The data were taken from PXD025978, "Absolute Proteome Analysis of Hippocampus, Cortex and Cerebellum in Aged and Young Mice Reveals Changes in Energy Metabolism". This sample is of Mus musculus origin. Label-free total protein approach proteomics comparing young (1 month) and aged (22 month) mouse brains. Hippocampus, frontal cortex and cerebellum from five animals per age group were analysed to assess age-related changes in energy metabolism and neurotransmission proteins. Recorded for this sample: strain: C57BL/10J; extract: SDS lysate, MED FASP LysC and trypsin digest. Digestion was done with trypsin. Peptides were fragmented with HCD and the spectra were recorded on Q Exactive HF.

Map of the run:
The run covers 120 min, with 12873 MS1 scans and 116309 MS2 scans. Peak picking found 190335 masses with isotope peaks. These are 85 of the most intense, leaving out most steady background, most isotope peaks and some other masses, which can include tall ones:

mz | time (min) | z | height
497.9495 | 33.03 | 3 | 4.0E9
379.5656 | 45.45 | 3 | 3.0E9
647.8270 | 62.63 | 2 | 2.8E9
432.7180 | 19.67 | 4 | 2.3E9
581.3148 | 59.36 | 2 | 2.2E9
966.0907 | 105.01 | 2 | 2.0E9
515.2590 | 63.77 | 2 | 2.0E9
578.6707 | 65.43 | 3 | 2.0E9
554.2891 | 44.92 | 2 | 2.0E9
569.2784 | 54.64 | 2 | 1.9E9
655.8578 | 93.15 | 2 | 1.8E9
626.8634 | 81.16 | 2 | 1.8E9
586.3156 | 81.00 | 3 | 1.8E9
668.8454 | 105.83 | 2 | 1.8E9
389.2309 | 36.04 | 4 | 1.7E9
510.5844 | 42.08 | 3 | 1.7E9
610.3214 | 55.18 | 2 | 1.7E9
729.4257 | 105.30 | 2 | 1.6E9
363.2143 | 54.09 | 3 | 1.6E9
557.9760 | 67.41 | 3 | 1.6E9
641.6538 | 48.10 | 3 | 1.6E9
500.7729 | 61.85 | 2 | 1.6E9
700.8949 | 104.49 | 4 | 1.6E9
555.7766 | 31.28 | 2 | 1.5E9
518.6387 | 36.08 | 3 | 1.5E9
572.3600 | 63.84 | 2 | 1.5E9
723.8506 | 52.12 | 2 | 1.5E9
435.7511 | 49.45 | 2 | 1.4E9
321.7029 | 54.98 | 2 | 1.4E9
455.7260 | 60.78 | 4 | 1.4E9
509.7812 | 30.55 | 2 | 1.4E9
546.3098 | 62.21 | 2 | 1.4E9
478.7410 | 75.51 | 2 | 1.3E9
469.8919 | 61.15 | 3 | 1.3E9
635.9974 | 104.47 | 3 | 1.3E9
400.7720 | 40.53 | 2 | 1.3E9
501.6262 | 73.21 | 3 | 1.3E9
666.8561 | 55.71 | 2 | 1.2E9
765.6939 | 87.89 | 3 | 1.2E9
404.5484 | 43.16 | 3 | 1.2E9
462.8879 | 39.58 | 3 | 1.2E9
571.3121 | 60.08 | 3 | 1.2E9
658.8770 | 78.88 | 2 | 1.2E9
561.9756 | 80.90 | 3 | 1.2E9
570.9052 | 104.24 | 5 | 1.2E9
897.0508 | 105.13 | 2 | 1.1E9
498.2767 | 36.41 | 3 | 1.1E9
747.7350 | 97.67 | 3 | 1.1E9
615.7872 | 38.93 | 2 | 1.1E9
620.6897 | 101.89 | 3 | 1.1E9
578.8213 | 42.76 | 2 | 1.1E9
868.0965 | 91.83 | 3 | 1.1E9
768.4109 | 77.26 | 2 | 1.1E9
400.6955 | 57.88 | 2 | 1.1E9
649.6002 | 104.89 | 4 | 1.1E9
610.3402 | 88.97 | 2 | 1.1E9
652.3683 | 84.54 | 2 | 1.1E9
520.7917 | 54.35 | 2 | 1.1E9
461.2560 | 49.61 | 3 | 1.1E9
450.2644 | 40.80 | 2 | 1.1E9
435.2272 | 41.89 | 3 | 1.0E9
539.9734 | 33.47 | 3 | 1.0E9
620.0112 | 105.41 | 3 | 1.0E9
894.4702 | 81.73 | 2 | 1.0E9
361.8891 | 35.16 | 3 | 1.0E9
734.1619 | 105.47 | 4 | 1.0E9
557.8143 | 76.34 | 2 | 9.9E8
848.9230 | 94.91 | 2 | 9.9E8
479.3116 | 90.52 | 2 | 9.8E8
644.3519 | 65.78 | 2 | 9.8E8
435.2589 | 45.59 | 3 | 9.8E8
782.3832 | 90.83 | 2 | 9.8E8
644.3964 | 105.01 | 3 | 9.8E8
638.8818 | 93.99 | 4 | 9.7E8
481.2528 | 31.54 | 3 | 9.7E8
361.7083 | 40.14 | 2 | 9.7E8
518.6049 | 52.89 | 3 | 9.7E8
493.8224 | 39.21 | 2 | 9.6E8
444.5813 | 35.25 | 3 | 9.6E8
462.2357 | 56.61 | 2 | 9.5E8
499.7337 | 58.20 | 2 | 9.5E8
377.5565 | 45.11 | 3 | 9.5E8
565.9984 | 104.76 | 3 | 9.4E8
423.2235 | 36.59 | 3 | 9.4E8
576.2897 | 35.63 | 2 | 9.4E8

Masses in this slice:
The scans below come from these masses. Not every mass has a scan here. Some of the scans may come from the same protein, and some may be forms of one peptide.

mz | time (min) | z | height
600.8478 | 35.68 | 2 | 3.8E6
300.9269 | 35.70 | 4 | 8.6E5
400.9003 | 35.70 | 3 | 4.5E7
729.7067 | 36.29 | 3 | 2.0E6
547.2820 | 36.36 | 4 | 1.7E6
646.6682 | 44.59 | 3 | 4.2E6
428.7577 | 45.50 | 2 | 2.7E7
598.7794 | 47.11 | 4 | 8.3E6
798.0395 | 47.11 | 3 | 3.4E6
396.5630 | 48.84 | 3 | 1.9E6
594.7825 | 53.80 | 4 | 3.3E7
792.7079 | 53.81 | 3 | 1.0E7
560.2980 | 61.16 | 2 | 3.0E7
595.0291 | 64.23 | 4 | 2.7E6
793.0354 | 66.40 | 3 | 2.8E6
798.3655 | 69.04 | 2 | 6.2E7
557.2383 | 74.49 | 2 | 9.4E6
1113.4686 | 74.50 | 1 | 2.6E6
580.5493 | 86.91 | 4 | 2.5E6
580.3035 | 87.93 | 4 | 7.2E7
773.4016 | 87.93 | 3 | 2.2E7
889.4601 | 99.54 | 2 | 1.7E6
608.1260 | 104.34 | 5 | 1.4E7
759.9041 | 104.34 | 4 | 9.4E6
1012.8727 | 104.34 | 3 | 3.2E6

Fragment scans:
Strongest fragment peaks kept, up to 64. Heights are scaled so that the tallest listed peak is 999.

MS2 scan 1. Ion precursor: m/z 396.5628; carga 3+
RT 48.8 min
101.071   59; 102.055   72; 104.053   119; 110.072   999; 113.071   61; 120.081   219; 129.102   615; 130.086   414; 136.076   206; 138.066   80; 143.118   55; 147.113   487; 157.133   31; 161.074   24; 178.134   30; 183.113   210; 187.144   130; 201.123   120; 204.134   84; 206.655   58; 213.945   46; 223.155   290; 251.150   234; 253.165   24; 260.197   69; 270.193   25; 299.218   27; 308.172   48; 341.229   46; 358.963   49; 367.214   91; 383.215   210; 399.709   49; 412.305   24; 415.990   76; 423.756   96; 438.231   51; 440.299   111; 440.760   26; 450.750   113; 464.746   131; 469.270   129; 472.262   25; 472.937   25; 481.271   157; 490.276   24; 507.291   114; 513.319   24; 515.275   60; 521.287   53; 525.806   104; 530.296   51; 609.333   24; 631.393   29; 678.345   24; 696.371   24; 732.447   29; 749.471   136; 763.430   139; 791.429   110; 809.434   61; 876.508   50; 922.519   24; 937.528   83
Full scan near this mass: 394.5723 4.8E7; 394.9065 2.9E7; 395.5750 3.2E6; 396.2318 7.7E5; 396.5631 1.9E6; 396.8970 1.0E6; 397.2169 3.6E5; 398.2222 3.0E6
Top hit: HLGMGLRYLK
ID confidence: confident, 99%
Not ruled out: nothing close
Protein: Non-lysosomal glucosylceramidase (Gba2, Q69ZF3)
Ion assignments:
110.072  imm H
129.102  y1-H2O
147.113  y1
130.086  y1-NH3
223.155  a2
251.150  b2
383.215  b7²⁺
136.076  imm Y
749.471  y6
464.746  b8²⁺
469.270  y8²⁺
104.053  imm M
525.806  y9²⁺
937.528  y8
260.197  y2
521.287  b9²⁺
308.172  b3
732.447  y6-NH3
440.760  y7²⁺
270.193  internal LR
490.276  internal GLRY

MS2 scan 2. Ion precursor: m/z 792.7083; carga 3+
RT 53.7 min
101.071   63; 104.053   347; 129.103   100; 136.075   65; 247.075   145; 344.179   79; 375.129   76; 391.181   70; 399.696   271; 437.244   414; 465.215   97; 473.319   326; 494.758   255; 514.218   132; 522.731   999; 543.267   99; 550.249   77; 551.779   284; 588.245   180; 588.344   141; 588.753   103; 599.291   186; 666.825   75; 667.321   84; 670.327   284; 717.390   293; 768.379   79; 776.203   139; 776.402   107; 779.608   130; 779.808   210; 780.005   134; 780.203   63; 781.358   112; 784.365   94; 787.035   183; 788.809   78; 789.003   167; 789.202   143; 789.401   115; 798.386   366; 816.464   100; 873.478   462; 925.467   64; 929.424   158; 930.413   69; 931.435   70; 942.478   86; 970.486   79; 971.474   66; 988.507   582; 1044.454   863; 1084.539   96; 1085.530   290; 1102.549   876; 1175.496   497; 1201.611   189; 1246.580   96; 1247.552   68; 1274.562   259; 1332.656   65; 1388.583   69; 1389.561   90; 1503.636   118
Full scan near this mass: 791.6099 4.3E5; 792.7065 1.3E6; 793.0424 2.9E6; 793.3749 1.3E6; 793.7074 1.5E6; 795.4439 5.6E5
Top hit: NQREAAQMDMVNDGVEDLRGK
ID confidence: confident, 99%
Not ruled out: nothing close
Protein: Glutathione S-transferase P 1 (Gstp1, P19157)
Ion assignments:
522.731  b9²⁺
1102.549  y10
1044.454  b9
988.507  y9
1175.496  b10
873.478  y8
437.244  y8²⁺
798.386  b7
104.053  imm M
473.319  y4
717.390  y6
1085.530  y10-NH3
551.779  y10²⁺
670.327  b6
399.696  b7²⁺
1274.562  b11
494.758  y9²⁺
1201.611  y11
599.291  b5
787.035  precursor-NH3³⁺
588.245  b10²⁺
929.424  b8
247.075  internal MD
588.344  y5
514.218  b9-NH3²⁺
1503.636  b13
781.358  b7-NH3
129.103  y1-H2O
816.464  y7
543.267  y10-NH3²⁺
465.215  b8²⁺
1084.539  y10-H2O
667.321  y12²⁺ M+1
970.486  y9-H2O
666.825  y12²⁺
391.181  b7-NH3²⁺
971.474  y9-NH3
1332.656  y12
101.071  imm Q

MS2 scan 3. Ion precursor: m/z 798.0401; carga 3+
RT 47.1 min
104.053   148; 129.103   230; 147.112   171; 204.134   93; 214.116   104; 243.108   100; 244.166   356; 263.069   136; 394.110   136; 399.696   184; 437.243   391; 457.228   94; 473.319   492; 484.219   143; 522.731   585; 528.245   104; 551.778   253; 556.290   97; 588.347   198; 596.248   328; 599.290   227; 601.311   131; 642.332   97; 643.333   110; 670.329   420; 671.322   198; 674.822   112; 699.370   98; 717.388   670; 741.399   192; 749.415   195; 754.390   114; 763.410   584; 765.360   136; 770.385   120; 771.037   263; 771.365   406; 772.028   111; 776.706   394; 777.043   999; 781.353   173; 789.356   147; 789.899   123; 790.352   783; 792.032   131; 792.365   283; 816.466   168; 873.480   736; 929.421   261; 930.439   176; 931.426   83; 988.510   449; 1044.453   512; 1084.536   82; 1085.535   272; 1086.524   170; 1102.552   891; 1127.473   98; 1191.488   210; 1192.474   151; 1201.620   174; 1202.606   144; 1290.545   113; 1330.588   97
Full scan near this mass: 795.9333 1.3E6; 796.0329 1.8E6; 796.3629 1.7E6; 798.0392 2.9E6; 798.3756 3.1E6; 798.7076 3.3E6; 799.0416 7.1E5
Against scan 2, this peptide measures about 16.00 Da heavier. Shared peaks include that scan's y6, y7, y8, y8²⁺, y9, y10, y10²⁺ and y11. Moved by the same mass, divided by the ion's charge: scan 2's b10 to 1191.488, b10²⁺ to 596.248, b11 to 1290.545, y12²⁺ to 674.822.
Top hit: NQREAAQMDM(+15.99)VNDGVEDLRGK
ID confidence: confident, 99%
Not ruled out: nothing close
Protein: Glutathione S-transferase P 1 (Gstp1, P19157)
Ion assignments:
777.043  precursor-CH4SO³⁺ M+1
1102.552  y10
873.480  y8
717.388  y6
522.731  b9²⁺
1044.453  b9
473.319  y4
988.510  y9
670.329  b6
776.706  precursor-CH4SO³⁺
437.243  y8²⁺
596.248  b10²⁺
792.365  precursor-NH3³⁺
1085.535  y10-NH3
929.421  b8
551.778  y10²⁺
129.103  y1-H2O
599.290  b5
1191.488  b10
588.347  y5
399.696  b7²⁺
1201.620  y11
781.353  b7-NH3
147.112  y1
816.466  y7
104.053  imm M
789.356  y14-NH3²⁺
263.069  internal DM(+15.99)
394.110  internal MDM(+15.99)
601.311  y11²⁺
792.032  precursor-H2O³⁺
1290.545  b11
674.822  y12²⁺
528.245  b4
214.116  internal VN
243.108  b2
699.370  y6-H2O
642.332  a6
457.228  internal VEDL
204.134  y2
1084.536  y10-H2O

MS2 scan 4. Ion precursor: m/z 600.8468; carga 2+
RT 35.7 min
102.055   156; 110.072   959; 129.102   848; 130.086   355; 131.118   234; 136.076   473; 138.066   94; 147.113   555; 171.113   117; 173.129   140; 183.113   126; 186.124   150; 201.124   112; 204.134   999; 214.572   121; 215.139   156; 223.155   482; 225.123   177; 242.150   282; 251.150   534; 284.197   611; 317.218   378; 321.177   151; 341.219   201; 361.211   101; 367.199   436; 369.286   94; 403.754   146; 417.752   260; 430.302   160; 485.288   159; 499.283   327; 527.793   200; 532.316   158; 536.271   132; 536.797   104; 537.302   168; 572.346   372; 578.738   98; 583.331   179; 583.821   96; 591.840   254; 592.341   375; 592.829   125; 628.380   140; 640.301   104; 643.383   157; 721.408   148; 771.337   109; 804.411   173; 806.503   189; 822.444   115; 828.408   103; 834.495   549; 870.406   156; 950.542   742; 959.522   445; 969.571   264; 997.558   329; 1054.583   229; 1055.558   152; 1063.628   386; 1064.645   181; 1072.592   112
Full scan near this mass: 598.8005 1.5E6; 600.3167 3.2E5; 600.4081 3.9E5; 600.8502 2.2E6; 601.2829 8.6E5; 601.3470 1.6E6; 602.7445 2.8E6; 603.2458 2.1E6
Top hit: HLGRSLGLYGK
ID confidence: confident, 99%
Not ruled out: nothing close
Protein: Glutathione S-transferase P 1 (Gstp1, P19157) (or a close relative)
Ion assignments:
204.134  y2
110.072  imm H
129.102  y1-H2O
950.542  y9
284.197  internal LGL
147.113  y1
834.495  b8
251.150  b2
223.155  a2
136.076  imm Y
367.199  y3
1063.628  y10
130.086  y1-NH3
997.558  b9
499.283  b9²⁺
417.752  b8²⁺
591.840  precursor-H2O²⁺
1054.583  b10
527.793  b10²⁺
806.503  a8
537.302  y5
532.316  y10²⁺
186.124  y2-H2O
721.408  b7
173.129  internal SL-CO
183.113  internal SL-H2O
171.113  internal LG
201.124  internal SL
361.211  b7²⁺

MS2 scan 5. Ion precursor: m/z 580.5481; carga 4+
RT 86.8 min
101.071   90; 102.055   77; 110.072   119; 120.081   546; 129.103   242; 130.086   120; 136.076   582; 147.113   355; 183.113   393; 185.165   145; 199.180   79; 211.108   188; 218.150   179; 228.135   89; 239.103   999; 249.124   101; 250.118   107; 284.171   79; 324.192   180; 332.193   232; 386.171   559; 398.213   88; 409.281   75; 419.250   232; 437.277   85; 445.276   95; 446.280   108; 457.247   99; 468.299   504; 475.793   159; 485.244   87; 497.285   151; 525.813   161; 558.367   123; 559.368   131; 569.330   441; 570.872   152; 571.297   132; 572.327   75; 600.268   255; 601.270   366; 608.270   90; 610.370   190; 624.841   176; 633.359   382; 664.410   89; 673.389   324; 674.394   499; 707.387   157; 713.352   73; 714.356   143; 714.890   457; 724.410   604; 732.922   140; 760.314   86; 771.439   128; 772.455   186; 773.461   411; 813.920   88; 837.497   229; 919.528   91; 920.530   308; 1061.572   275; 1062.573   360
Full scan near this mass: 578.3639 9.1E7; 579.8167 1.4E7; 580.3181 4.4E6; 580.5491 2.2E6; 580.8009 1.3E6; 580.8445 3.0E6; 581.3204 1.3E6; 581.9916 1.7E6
Top hit: FEDGDLTLYQSN(+0.98)AILRHLGR
ID confidence: fairly confident, 90%
Not ruled out: nothing close
Protein: Glutathione S-transferase P 1 (Gstp1, P19157) (or a close relative)
Ion assignments:
136.076  imm Y
120.081  imm F
468.299  y8²⁺
714.890  y12²⁺
569.330  y10²⁺
633.359  y11²⁺
624.841  y11-NH3²⁺
525.813  y9²⁺
771.439  y13²⁺
110.072  imm H
249.124  a2
101.071  imm Q
760.314  b7-H2O
102.055  imm E

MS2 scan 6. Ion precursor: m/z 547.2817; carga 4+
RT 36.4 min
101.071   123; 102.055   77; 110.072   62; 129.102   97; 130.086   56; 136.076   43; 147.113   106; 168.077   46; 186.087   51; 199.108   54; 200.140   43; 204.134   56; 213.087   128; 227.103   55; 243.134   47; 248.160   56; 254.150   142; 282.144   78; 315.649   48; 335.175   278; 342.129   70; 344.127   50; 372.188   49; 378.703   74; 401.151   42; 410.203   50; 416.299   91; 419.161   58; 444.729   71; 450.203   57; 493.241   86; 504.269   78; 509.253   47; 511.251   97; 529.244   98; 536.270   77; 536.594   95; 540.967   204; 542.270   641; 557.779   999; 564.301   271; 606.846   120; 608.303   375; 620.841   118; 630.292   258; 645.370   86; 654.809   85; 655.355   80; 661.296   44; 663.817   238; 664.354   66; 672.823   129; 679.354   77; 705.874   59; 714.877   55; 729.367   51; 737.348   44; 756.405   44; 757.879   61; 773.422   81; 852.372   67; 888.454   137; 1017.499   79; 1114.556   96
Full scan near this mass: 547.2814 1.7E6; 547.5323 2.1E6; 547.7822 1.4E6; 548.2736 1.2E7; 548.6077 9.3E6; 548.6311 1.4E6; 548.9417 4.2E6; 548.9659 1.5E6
Top hit: SRRPSVTQGTGLSTQPECGPK
ID confidence: fairly confident, 90%
Not ruled out: nothing close
Protein: Non-lysosomal glucosylceramidase (Gba2, Q69ZF3)
Ion assignments:
564.301  b11²⁺
630.292  y6
101.071  imm Q
620.841  b12²⁺
147.113  y1
129.102  y1-H2O
655.355  b13-H2O²⁺
102.055  imm E
664.354  b13²⁺
705.874  b14-H2O²⁺
130.086  y1-NH3
714.877  b14²⁺
729.367  precursor³⁺
315.649  y6²⁺
Likely co-fragmented peptide: QGIETPEDQNDLRK, 3+, precursor 548.27. Ions: b2 186.087, y3 416.299, y5 645.370, y6 773.422, y7 888.454, y8 1017.499, y9 1114.556

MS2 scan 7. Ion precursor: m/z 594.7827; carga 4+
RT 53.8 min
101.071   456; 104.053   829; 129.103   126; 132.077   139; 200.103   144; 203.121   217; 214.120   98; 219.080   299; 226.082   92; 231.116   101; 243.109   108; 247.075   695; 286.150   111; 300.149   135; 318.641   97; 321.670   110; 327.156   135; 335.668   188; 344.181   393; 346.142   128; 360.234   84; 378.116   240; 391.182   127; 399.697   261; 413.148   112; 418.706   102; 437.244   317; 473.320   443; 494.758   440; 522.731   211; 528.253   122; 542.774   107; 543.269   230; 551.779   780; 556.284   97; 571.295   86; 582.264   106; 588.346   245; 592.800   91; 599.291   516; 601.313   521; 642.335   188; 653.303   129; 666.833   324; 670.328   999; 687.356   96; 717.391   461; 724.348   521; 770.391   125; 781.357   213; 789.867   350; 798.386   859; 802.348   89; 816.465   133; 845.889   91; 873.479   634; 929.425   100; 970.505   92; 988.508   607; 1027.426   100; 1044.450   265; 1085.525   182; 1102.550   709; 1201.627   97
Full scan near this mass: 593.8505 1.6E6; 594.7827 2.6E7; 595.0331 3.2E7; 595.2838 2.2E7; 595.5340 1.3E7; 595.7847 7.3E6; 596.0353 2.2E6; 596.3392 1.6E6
Same neutral mass as scan 2, in a different charge state and at about the same time. Recurring here: scan 2's y8, y8²⁺, y9, y9²⁺, y10, y10²⁺, y11 and y12²⁺.
Top hit: NQREAAQMDMVNDGVEDLRGK
ID confidence: confident, 99%
Not ruled out: nothing close
Protein: Glutathione S-transferase P 1 (Gstp1, P19157)
Ion assignments:
670.328  b6
798.386  b7
104.053  imm M
551.779  y10²⁺
1102.550  y10
247.075  internal MD
873.479  y8
988.508  y9
601.313  y11²⁺
724.348  y13²⁺
599.291  b5
717.391  y6
101.071  imm Q
473.320  y4
494.758  y9²⁺
789.867  y14²⁺
666.833  y12²⁺
437.244  y8²⁺
219.080  internal MD-CO
1044.450  b9
399.697  b7²⁺
588.346  y5
378.116  internal MDM
543.269  y10-NH3²⁺
203.121  internal MV-CO
781.357  b7-NH3
522.731  b9²⁺
642.335  a6
335.668  b6²⁺
1085.525  y10-NH3
200.103  internal AQ
300.149  b5²⁺
327.156  b6-NH3²⁺
816.465  y7
653.303  b6-NH3
346.142  internal DMV
391.182  b7-NH3²⁺
129.103  y1-H2O
770.391  a7
528.253  b4
286.150  internal RE
243.109  b2
542.774  y10-H2O²⁺
582.264  b5-NH3
231.116  internal MV
929.425  b8
1027.426  b9-NH3
214.120  internal VN
1201.627  y11
226.082  b2-NH3
970.505  y9-H2O
592.800  y11-NH3²⁺
571.295  a5
360.234  y3

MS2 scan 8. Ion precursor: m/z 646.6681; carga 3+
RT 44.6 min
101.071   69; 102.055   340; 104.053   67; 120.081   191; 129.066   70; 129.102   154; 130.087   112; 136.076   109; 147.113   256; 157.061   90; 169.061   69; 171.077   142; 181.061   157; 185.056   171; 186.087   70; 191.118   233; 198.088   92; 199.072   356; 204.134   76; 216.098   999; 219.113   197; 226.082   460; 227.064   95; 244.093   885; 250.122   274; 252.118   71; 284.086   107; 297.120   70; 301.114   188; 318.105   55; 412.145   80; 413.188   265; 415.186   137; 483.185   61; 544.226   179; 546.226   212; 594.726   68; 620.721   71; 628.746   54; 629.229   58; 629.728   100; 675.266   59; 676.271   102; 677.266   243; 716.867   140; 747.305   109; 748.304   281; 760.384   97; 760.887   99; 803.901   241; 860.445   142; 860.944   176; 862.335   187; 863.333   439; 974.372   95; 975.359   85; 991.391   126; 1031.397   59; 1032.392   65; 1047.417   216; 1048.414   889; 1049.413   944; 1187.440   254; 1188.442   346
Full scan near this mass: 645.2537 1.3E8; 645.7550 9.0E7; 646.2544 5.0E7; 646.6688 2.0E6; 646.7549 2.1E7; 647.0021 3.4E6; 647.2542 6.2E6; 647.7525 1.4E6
Top hit: AFLSSPEHVNRPIN(+0.98)GNGK
ID confidence: tentative, 40%
Not ruled out: AFLSSPEHVNRPINGN(+0.98)GK - doubtful, 30%; AFLSSPEHVN(+0.98)RPINGNGK - doubtful, 10%; none of these - doubtful, 20%
The fragments leave the site open.
Protein: Glutathione S-transferase P 1 (Gstp1, P19157) (or a close relative), if the peptide is right
Ion assignments (first sequence):
102.055  imm E
147.113  y1
803.901  y15²⁺
191.118  a2
219.113  b2
120.081  imm F
860.944  y16²⁺ M+1
129.102  y1-H2O
860.445  y16²⁺
716.867  y13²⁺
130.087  y1-NH3
760.887  y14²⁺ M+1
760.384  y14²⁺
204.134  y2

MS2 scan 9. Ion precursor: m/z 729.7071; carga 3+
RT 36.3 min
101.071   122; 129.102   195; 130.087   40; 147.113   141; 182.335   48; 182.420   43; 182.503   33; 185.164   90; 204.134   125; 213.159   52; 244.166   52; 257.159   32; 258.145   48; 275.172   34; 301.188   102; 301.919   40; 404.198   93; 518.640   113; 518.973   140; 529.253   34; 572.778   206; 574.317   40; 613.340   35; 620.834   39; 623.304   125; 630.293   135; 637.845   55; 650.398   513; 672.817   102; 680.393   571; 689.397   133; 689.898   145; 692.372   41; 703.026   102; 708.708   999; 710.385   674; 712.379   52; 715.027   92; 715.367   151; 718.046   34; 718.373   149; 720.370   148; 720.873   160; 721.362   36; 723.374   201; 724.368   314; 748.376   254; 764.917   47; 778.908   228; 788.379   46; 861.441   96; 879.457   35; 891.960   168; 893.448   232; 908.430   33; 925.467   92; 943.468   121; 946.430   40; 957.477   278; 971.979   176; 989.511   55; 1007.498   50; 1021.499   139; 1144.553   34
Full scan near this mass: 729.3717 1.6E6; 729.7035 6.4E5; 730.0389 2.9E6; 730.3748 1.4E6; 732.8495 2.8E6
Top hit: SRRPSVTQGTGLSTQPECGPK with an M+1 precursor
ID confidence: fairly confident, 90%
Not ruled out: nothing close
Protein: Non-lysosomal glucosylceramidase (Gba2, Q69ZF3)
Ion assignments:
778.908  b15²⁺
723.374  precursor-H2O³⁺
129.102  y1-H2O
971.979  b19²⁺
891.960  b17²⁺
147.113  y1
630.293  y6
101.071  imm Q
943.468  b18²⁺
301.188  y3
404.198  y4
244.166  y2
946.430  y9
130.087  y1-NH3
620.834  b12²⁺

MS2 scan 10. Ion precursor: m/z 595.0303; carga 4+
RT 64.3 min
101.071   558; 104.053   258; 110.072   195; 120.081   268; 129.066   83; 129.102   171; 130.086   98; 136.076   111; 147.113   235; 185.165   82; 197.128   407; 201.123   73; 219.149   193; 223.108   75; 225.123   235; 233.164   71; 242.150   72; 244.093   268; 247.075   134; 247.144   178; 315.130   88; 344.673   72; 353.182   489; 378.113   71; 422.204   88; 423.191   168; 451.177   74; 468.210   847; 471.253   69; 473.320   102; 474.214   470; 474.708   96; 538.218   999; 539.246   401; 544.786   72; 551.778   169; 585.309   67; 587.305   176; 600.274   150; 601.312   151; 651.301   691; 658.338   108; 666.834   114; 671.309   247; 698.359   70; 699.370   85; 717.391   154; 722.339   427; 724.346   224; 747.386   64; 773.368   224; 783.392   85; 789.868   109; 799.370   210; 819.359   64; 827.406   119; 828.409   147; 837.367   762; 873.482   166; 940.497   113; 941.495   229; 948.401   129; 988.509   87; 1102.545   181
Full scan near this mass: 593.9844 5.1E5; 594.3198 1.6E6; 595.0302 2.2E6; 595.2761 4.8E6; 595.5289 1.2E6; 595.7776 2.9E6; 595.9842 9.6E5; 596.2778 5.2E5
Compared with scan 2, the neutral mass is about 0.99 Da heavier. Shared peaks include scan 2's y4, y6, y8, y9, y10, y10²⁺ and y12²⁺. Shifted by that mass: that scan's b5 to 600.274, b6 to 671.309, b7 to 799.370.
Top hit: N(+0.98)QREAAQMDMVNDGVEDLRGK
ID confidence: fairly confident, 90%
Not ruled out: NQ(+0.98)REAAQMDMVNDGVEDLRGK - doubtful, 5%
The fragments leave the site open.
Protein: Glutathione S-transferase P 1 (Gstp1, P19157)
Ion assignments (first sequence):
101.071  imm Q
244.093  b2
104.053  imm M
671.309  b6
147.113  y1
724.346  y13²⁺
799.370  b7
1102.545  y10
129.102  y1-H2O
551.778  y10²⁺
873.482  y8
717.391  y6
601.312  y11²⁺
600.274  b5
666.834  y12²⁺
789.868  y14²⁺
473.320  y4
130.086  y1-NH3
988.509  y9
378.113  internal MDM

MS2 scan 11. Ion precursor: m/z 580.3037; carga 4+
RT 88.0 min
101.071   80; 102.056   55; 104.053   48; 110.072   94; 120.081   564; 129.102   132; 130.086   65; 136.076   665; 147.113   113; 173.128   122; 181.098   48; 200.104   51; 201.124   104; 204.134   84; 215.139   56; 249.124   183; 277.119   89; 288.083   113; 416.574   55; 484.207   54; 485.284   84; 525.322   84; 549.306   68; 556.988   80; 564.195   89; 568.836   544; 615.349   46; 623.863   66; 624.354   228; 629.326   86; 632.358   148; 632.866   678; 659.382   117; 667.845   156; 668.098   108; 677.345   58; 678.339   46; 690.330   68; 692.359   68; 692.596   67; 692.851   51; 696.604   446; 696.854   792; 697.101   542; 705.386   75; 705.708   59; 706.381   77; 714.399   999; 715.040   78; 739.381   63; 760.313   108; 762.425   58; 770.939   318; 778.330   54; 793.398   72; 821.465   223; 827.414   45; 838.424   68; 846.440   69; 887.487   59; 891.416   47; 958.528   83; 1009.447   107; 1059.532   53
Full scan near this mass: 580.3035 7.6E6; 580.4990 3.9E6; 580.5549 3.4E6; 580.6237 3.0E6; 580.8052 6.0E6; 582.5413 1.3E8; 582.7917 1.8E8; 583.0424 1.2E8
Against scan 5, this peptide measures about 0.98 Da lighter. Shifted by that mass, divided by the ion's charge: scan 5's y9²⁺ to 525.322, y10²⁺ to 568.836, y11²⁺ to 632.866, y12²⁺ to 714.399, y13²⁺ to 770.939.
Top hit: FEDGDLTLYQSNAILRHLGR
ID confidence: fairly confident, 90%
Not ruled out: nothing close
Protein: Glutathione S-transferase P 1 (Gstp1, P19157) (or a close relative)
Ion assignments:
714.399  y12²⁺
632.866  y11²⁺
136.076  imm Y
120.081  imm F
568.836  y10²⁺
770.939  y13²⁺
624.354  y11-NH3²⁺
821.465  y14²⁺
249.124  a2
288.083  internal DGD
760.313  b7-H2O
110.072  imm H
564.195  b5
277.119  b2
525.322  y9²⁺
101.071  imm Q
623.863  y11-H2O²⁺
762.425  y13-NH3²⁺
215.139  internal LT
102.056  imm E
778.330  b7
891.416  b8

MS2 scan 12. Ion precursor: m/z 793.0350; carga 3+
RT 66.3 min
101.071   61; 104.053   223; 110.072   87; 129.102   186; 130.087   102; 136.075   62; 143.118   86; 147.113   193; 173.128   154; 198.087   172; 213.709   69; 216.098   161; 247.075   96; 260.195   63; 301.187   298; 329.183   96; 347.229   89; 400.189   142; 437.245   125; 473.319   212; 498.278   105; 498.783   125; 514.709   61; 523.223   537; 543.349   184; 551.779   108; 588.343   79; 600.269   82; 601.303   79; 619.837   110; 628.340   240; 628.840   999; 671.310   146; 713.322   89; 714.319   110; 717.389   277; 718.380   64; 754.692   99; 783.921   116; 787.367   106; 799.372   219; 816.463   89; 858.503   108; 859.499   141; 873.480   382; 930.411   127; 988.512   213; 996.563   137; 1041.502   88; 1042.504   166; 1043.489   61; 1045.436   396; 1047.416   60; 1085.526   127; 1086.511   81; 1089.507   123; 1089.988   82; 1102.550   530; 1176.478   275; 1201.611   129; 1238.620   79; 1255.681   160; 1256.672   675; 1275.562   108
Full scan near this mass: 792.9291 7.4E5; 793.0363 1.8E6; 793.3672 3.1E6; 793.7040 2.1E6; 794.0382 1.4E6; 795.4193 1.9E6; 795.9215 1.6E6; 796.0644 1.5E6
The same neutral mass as scan 10, in a different charge state, but 2 min later. The peaks in common include that scan's b7, y1, y4, y6, y8, y9, y10 and y10²⁺.
Top hit: N(+0.98)QREAAQMDMVNDGVEDLRGK
ID confidence: fairly confident, 85%
Not ruled out: NQ(+0.98)REAAQMDMVNDGVEDLRGK - doubtful, 5%
The fragments leave the site open.
Protein: Glutathione S-transferase P 1 (Gstp1, P19157)
Ion assignments (first sequence):
523.223  b9²⁺
1102.550  y10
1045.436  b9
873.480  y8
717.389  y6
1176.478  b10
104.053  imm M
799.372  b7
988.512  y9
473.319  y4
147.113  y1
129.102  y1-H2O
216.098  a2
671.310  b6
400.189  b3
1201.611  y11
1085.526  y10-NH3
930.411  b8
437.245  y8²⁺
551.779  y10²⁺
1275.562  b11
787.367  precursor-NH3³⁺
130.087  y1-NH3
754.692  y20³⁺
247.075  internal MD
816.463  y7
600.269  b5
588.343  y5
101.071  imm Q
514.709  b9-NH3²⁺

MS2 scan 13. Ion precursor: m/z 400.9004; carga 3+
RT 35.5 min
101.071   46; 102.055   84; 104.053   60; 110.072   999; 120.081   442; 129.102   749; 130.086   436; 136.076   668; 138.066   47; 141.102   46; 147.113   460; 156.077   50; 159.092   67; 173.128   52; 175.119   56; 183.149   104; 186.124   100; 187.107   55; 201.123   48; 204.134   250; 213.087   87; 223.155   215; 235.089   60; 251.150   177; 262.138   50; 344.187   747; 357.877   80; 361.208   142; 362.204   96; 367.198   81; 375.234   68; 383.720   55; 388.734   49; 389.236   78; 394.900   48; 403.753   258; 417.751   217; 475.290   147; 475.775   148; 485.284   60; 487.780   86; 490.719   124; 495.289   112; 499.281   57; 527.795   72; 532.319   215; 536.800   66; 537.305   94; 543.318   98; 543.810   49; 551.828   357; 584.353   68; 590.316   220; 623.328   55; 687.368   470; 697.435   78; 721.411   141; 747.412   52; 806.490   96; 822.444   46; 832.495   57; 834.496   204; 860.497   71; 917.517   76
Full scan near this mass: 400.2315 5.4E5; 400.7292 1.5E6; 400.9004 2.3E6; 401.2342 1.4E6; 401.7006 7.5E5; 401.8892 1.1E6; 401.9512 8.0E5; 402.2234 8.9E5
The same neutral mass as scan 4, at another charge and at about the same time. Shared peaks include scan 4's b8²⁺, b9²⁺, b10²⁺, y1, y2, y3, y5 and y10²⁺.
Top hit: HLGRSLGLYGK
ID confidence: confident, 99%
Not ruled out: nothing close
Protein: Glutathione S-transferase P 1 (Gstp1, P19157) (or a close relative)
Ion assignments:
110.072  imm H
129.102  y1-H2O
136.076  imm Y
147.113  y1
130.086  y1-NH3
204.134  y2
417.751  b8²⁺
532.319  y10²⁺
223.155  a2
834.496  b8
251.150  b2
475.775  y9²⁺
361.208  b7²⁺
721.411  b7
186.124  y2-H2O
537.305  y5
367.198  y3
527.795  b10²⁺
499.281  b9²⁺
187.107  y2-NH3
173.128  internal SL-CO
201.123  internal SL
394.900  precursor-H2O³⁺

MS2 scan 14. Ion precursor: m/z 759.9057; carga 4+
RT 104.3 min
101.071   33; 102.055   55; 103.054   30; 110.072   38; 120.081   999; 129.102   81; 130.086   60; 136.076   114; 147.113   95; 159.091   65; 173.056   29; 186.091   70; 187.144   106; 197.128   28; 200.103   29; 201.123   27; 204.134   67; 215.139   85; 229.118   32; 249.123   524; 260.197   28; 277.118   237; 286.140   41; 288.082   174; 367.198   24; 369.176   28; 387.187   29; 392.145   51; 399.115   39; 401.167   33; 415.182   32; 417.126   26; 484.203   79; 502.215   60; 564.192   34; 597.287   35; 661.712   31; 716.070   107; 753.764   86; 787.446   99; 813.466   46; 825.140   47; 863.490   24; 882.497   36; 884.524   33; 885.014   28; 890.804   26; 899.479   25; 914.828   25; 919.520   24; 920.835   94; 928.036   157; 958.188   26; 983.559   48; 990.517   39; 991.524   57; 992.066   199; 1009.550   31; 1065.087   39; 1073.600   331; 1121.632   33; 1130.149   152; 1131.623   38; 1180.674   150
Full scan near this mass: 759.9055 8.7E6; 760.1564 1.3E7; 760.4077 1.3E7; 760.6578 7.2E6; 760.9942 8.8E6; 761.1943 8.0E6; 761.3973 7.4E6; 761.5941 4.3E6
Compared with scan 11, the neutral mass is about 718.41 Da heavier. Shared peaks include scan 11's b2 and b5. Shifted by that mass, divided by the ion's charge: that scan's y9²⁺ to 884.524 (y16²⁺ here), y10²⁺ to 928.036 (y17²⁺ here), y11²⁺ to 992.066 (y18²⁺ here), y12²⁺ to 1073.600 (y19²⁺ here), y13²⁺ to 1130.149 (y20²⁺ here).
Top hit: FEDGDLTLYQSNAILRHLGRSLGLYGK
ID confidence: confident, 99%
Not ruled out: nothing close
Protein: Glutathione S-transferase P 1 (Gstp1, P19157) (or a close relative)
Ion assignments:
120.081  imm F
249.123  a2
1073.600  y19²⁺
277.118  b2
992.066  y18²⁺
288.082  internal DGD
928.036  y17²⁺
1130.149  y20²⁺
1180.674  y21²⁺
136.076  imm Y
716.070  y19³⁺
187.144  internal LT-CO
787.446  y21³⁺
147.113  y1
920.835  y25³⁺
753.764  y20³⁺
215.139  internal LT
129.102  y1-H2O
204.134  y2
130.086  y1-NH3
102.055  imm E
392.145  b3
983.559  y18-NH3²⁺
825.140  y22³⁺
286.140  internal GDL
1065.087  y19-NH3²⁺
110.072  imm H
882.497  y24³⁺
564.192  b5
884.524  y16²⁺
1121.632  y20-NH3²⁺
401.167  internal DGDL
101.071  imm Q
229.118  internal DL
661.712  y18³⁺
173.056  internal DG
387.187  internal GDLT
197.128  internal LT-H2O
201.123  internal SL
417.126  internal EDGD
890.804  b24³⁺
367.198  y3
863.490  y23³⁺
919.520  y17-NH3²⁺

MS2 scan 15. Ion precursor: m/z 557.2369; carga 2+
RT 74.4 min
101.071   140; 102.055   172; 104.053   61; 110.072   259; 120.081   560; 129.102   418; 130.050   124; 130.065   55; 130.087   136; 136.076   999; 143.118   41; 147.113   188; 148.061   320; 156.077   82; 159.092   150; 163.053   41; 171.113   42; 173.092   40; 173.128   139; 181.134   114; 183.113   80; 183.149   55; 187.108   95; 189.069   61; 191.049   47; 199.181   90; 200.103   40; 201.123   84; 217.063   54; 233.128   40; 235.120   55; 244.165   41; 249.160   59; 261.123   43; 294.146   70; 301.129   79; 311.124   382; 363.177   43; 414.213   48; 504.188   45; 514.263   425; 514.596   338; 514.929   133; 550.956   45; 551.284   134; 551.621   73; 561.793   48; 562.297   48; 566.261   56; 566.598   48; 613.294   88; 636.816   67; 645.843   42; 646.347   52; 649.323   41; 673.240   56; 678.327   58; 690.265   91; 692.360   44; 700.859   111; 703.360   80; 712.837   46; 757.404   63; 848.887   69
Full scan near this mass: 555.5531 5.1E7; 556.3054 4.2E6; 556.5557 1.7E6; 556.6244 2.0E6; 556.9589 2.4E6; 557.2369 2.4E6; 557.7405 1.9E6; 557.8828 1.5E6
Top hit: SCAQNWIYE
ID confidence: confident, 99%
Not ruled out: nothing close
Protein: Nucleoside diphosphate kinase A (Nme1, P15532)
Ion assignments:
136.076  imm Y
311.124  y2
148.061  y1
102.055  imm E
159.092  imm W
101.071  imm Q
130.050  y1-H2O
690.265  b6
673.240  b6-NH3
414.213  internal NWI
191.049  b2
504.188  b5
163.053  a2

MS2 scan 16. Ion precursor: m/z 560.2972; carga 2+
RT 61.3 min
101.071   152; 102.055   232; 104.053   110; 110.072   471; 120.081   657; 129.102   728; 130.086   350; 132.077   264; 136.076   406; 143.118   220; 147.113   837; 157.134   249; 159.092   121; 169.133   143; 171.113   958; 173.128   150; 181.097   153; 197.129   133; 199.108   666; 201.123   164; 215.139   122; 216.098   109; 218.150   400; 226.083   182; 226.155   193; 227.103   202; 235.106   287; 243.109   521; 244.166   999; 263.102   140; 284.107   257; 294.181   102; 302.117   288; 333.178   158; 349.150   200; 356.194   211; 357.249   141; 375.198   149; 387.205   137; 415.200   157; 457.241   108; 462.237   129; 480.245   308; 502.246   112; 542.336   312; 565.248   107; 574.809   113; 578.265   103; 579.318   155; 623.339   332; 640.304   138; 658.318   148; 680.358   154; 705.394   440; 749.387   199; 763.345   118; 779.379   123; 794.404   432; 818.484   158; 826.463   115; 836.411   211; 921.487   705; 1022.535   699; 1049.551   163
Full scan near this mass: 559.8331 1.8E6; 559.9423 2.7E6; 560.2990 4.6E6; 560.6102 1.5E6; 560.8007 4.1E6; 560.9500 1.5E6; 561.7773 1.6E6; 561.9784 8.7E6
Top hit: PTCLYGQLPK
ID confidence: confident, 99%
Not ruled out: nothing close
Protein: Glutathione S-transferase P 1 (Gstp1, P19157) (or a close relative)
Ion assignments:
244.166  y2
171.113  a2
147.113  y1
129.102  y1-H2O
921.487  y8
1022.535  y9
199.108  b2
705.394  y6
136.076  imm Y
130.086  y1-NH3
542.336  y5
302.117  b3
284.107  b3-H2O
349.150  internal YGQ
226.155  y2-H2O
818.484  y7
415.200  b4
181.097  b2-H2O
101.071  imm Q
357.249  y3
387.205  a4
462.237  internal LYGQ
763.345  b7
578.265  b5

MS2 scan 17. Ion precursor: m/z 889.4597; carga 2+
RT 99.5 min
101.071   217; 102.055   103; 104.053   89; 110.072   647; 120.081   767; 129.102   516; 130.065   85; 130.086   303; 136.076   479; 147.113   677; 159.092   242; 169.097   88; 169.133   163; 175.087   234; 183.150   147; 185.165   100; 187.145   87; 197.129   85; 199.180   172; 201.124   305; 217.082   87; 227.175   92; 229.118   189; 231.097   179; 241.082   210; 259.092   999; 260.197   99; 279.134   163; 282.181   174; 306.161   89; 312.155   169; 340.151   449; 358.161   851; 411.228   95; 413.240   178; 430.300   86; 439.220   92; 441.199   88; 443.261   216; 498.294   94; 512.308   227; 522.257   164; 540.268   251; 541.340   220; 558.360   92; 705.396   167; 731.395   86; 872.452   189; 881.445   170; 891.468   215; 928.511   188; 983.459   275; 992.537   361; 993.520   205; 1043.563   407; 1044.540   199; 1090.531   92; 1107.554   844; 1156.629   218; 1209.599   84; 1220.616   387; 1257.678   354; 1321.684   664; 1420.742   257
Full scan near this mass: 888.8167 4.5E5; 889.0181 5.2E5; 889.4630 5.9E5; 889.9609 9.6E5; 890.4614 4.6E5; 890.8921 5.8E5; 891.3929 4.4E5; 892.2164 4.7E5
Top hit: EEVVTIDTWM(+15.99)QGLLK
ID confidence: confident, 99%
Not ruled out: nothing close
Protein: Glutathione S-transferase P 1 (Gstp1, P19157) (or a close relative)
Ion assignments:
259.092  b2
358.161  b3
1107.554  y9
147.113  y1
1321.684  y11
129.102  y1-H2O
340.151  b3-H2O
1220.616  y10
992.537  y8
1257.678  y11-CH4SO
201.124  internal VT
130.086  y1-NH3
1420.742  y12
540.268  b5-H2O
159.092  imm W
541.340  y5-NH3
1156.629  y10-CH4SO
101.071  imm Q
891.468  y7
241.082  b2-H2O
229.118  internal EV
231.097  a2
199.180  internal LL-CO
705.396  y6
102.055  a1
260.197  y2
227.175  internal LL
558.360  y5
1090.531  y9-NH3
439.220  b4-H2O
104.053  imm M
217.082  internal DT
430.300  y4

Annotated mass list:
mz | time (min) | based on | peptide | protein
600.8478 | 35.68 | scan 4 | HLGRSLGLYGK | Gstp1 (or a close relative)
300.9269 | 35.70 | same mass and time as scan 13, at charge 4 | HLGRSLGLYGK | Gstp1 (or a close relative)
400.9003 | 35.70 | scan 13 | HLGRSLGLYGK | Gstp1 (or a close relative)
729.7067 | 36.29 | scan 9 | SRRPSVTQGTGLSTQPECGPK with an M+1 precursor | Gba2
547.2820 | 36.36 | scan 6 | SRRPSVTQGTGLSTQPECGPK | Gba2
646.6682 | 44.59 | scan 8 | AFLSSPEHVNRPIN(+0.98)GNGK (only a guess) | Gstp1 (or a close relative), if the peptide is right
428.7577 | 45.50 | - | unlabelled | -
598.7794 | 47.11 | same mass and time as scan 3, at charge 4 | NQREAAQMDM(+15.99)VNDGVEDLRGK | Gstp1
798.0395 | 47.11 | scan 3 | NQREAAQMDM(+15.99)VNDGVEDLRGK | Gstp1
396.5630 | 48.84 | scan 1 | HLGMGLRYLK | Gba2
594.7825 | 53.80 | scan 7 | NQREAAQMDMVNDGVEDLRGK | Gstp1
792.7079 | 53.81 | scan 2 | NQREAAQMDMVNDGVEDLRGK | Gstp1
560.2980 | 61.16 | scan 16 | PTCLYGQLPK | Gstp1 (or a close relative)
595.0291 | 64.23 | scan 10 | N(+0.98)QREAAQMDMVNDGVEDLRGK (site uncertain) | Gstp1
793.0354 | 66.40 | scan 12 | N(+0.98)QREAAQMDMVNDGVEDLRGK (site uncertain) | Gstp1
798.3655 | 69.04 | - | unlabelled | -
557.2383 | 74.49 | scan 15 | SCAQNWIYE | Nme1
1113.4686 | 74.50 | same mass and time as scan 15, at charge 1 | SCAQNWIYE | Nme1
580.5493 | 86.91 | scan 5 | FEDGDLTLYQSN(+0.98)AILRHLGR | Gstp1 (or a close relative)
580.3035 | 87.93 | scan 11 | FEDGDLTLYQSNAILRHLGR | Gstp1 (or a close relative)
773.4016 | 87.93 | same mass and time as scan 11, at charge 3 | FEDGDLTLYQSNAILRHLGR | Gstp1 (or a close relative)
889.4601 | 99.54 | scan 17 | EEVVTIDTWM(+15.99)QGLLK | Gstp1 (or a close relative)
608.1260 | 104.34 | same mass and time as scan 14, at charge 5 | FEDGDLTLYQSNAILRHLGRSLGLYGK | Gstp1 (or a close relative)
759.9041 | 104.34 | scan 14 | FEDGDLTLYQSNAILRHLGRSLGLYGK | Gstp1 (or a close relative)
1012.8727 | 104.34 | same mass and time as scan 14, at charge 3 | FEDGDLTLYQSNAILRHLGRSLGLYGK | Gstp1 (or a close relative)

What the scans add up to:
- Scans 1, 6 and 9: 2 peptides of Non-lysosomal glucosylceramidase (Gba2, Q69ZF3). These scans cover residues 105-114 and 889-909 of its 918 residues.
- Scans 2, 3, 4, 5, 7, 10, 11, 12, 13, 14, 16 and 17: 6 peptides of Glutathione S-transferase P 1 (Gstp1, P19157). These scans cover residues 31-103 of its 210 residues. 5 of the peptides could also come from a close relative. Scan 8 may belong here too.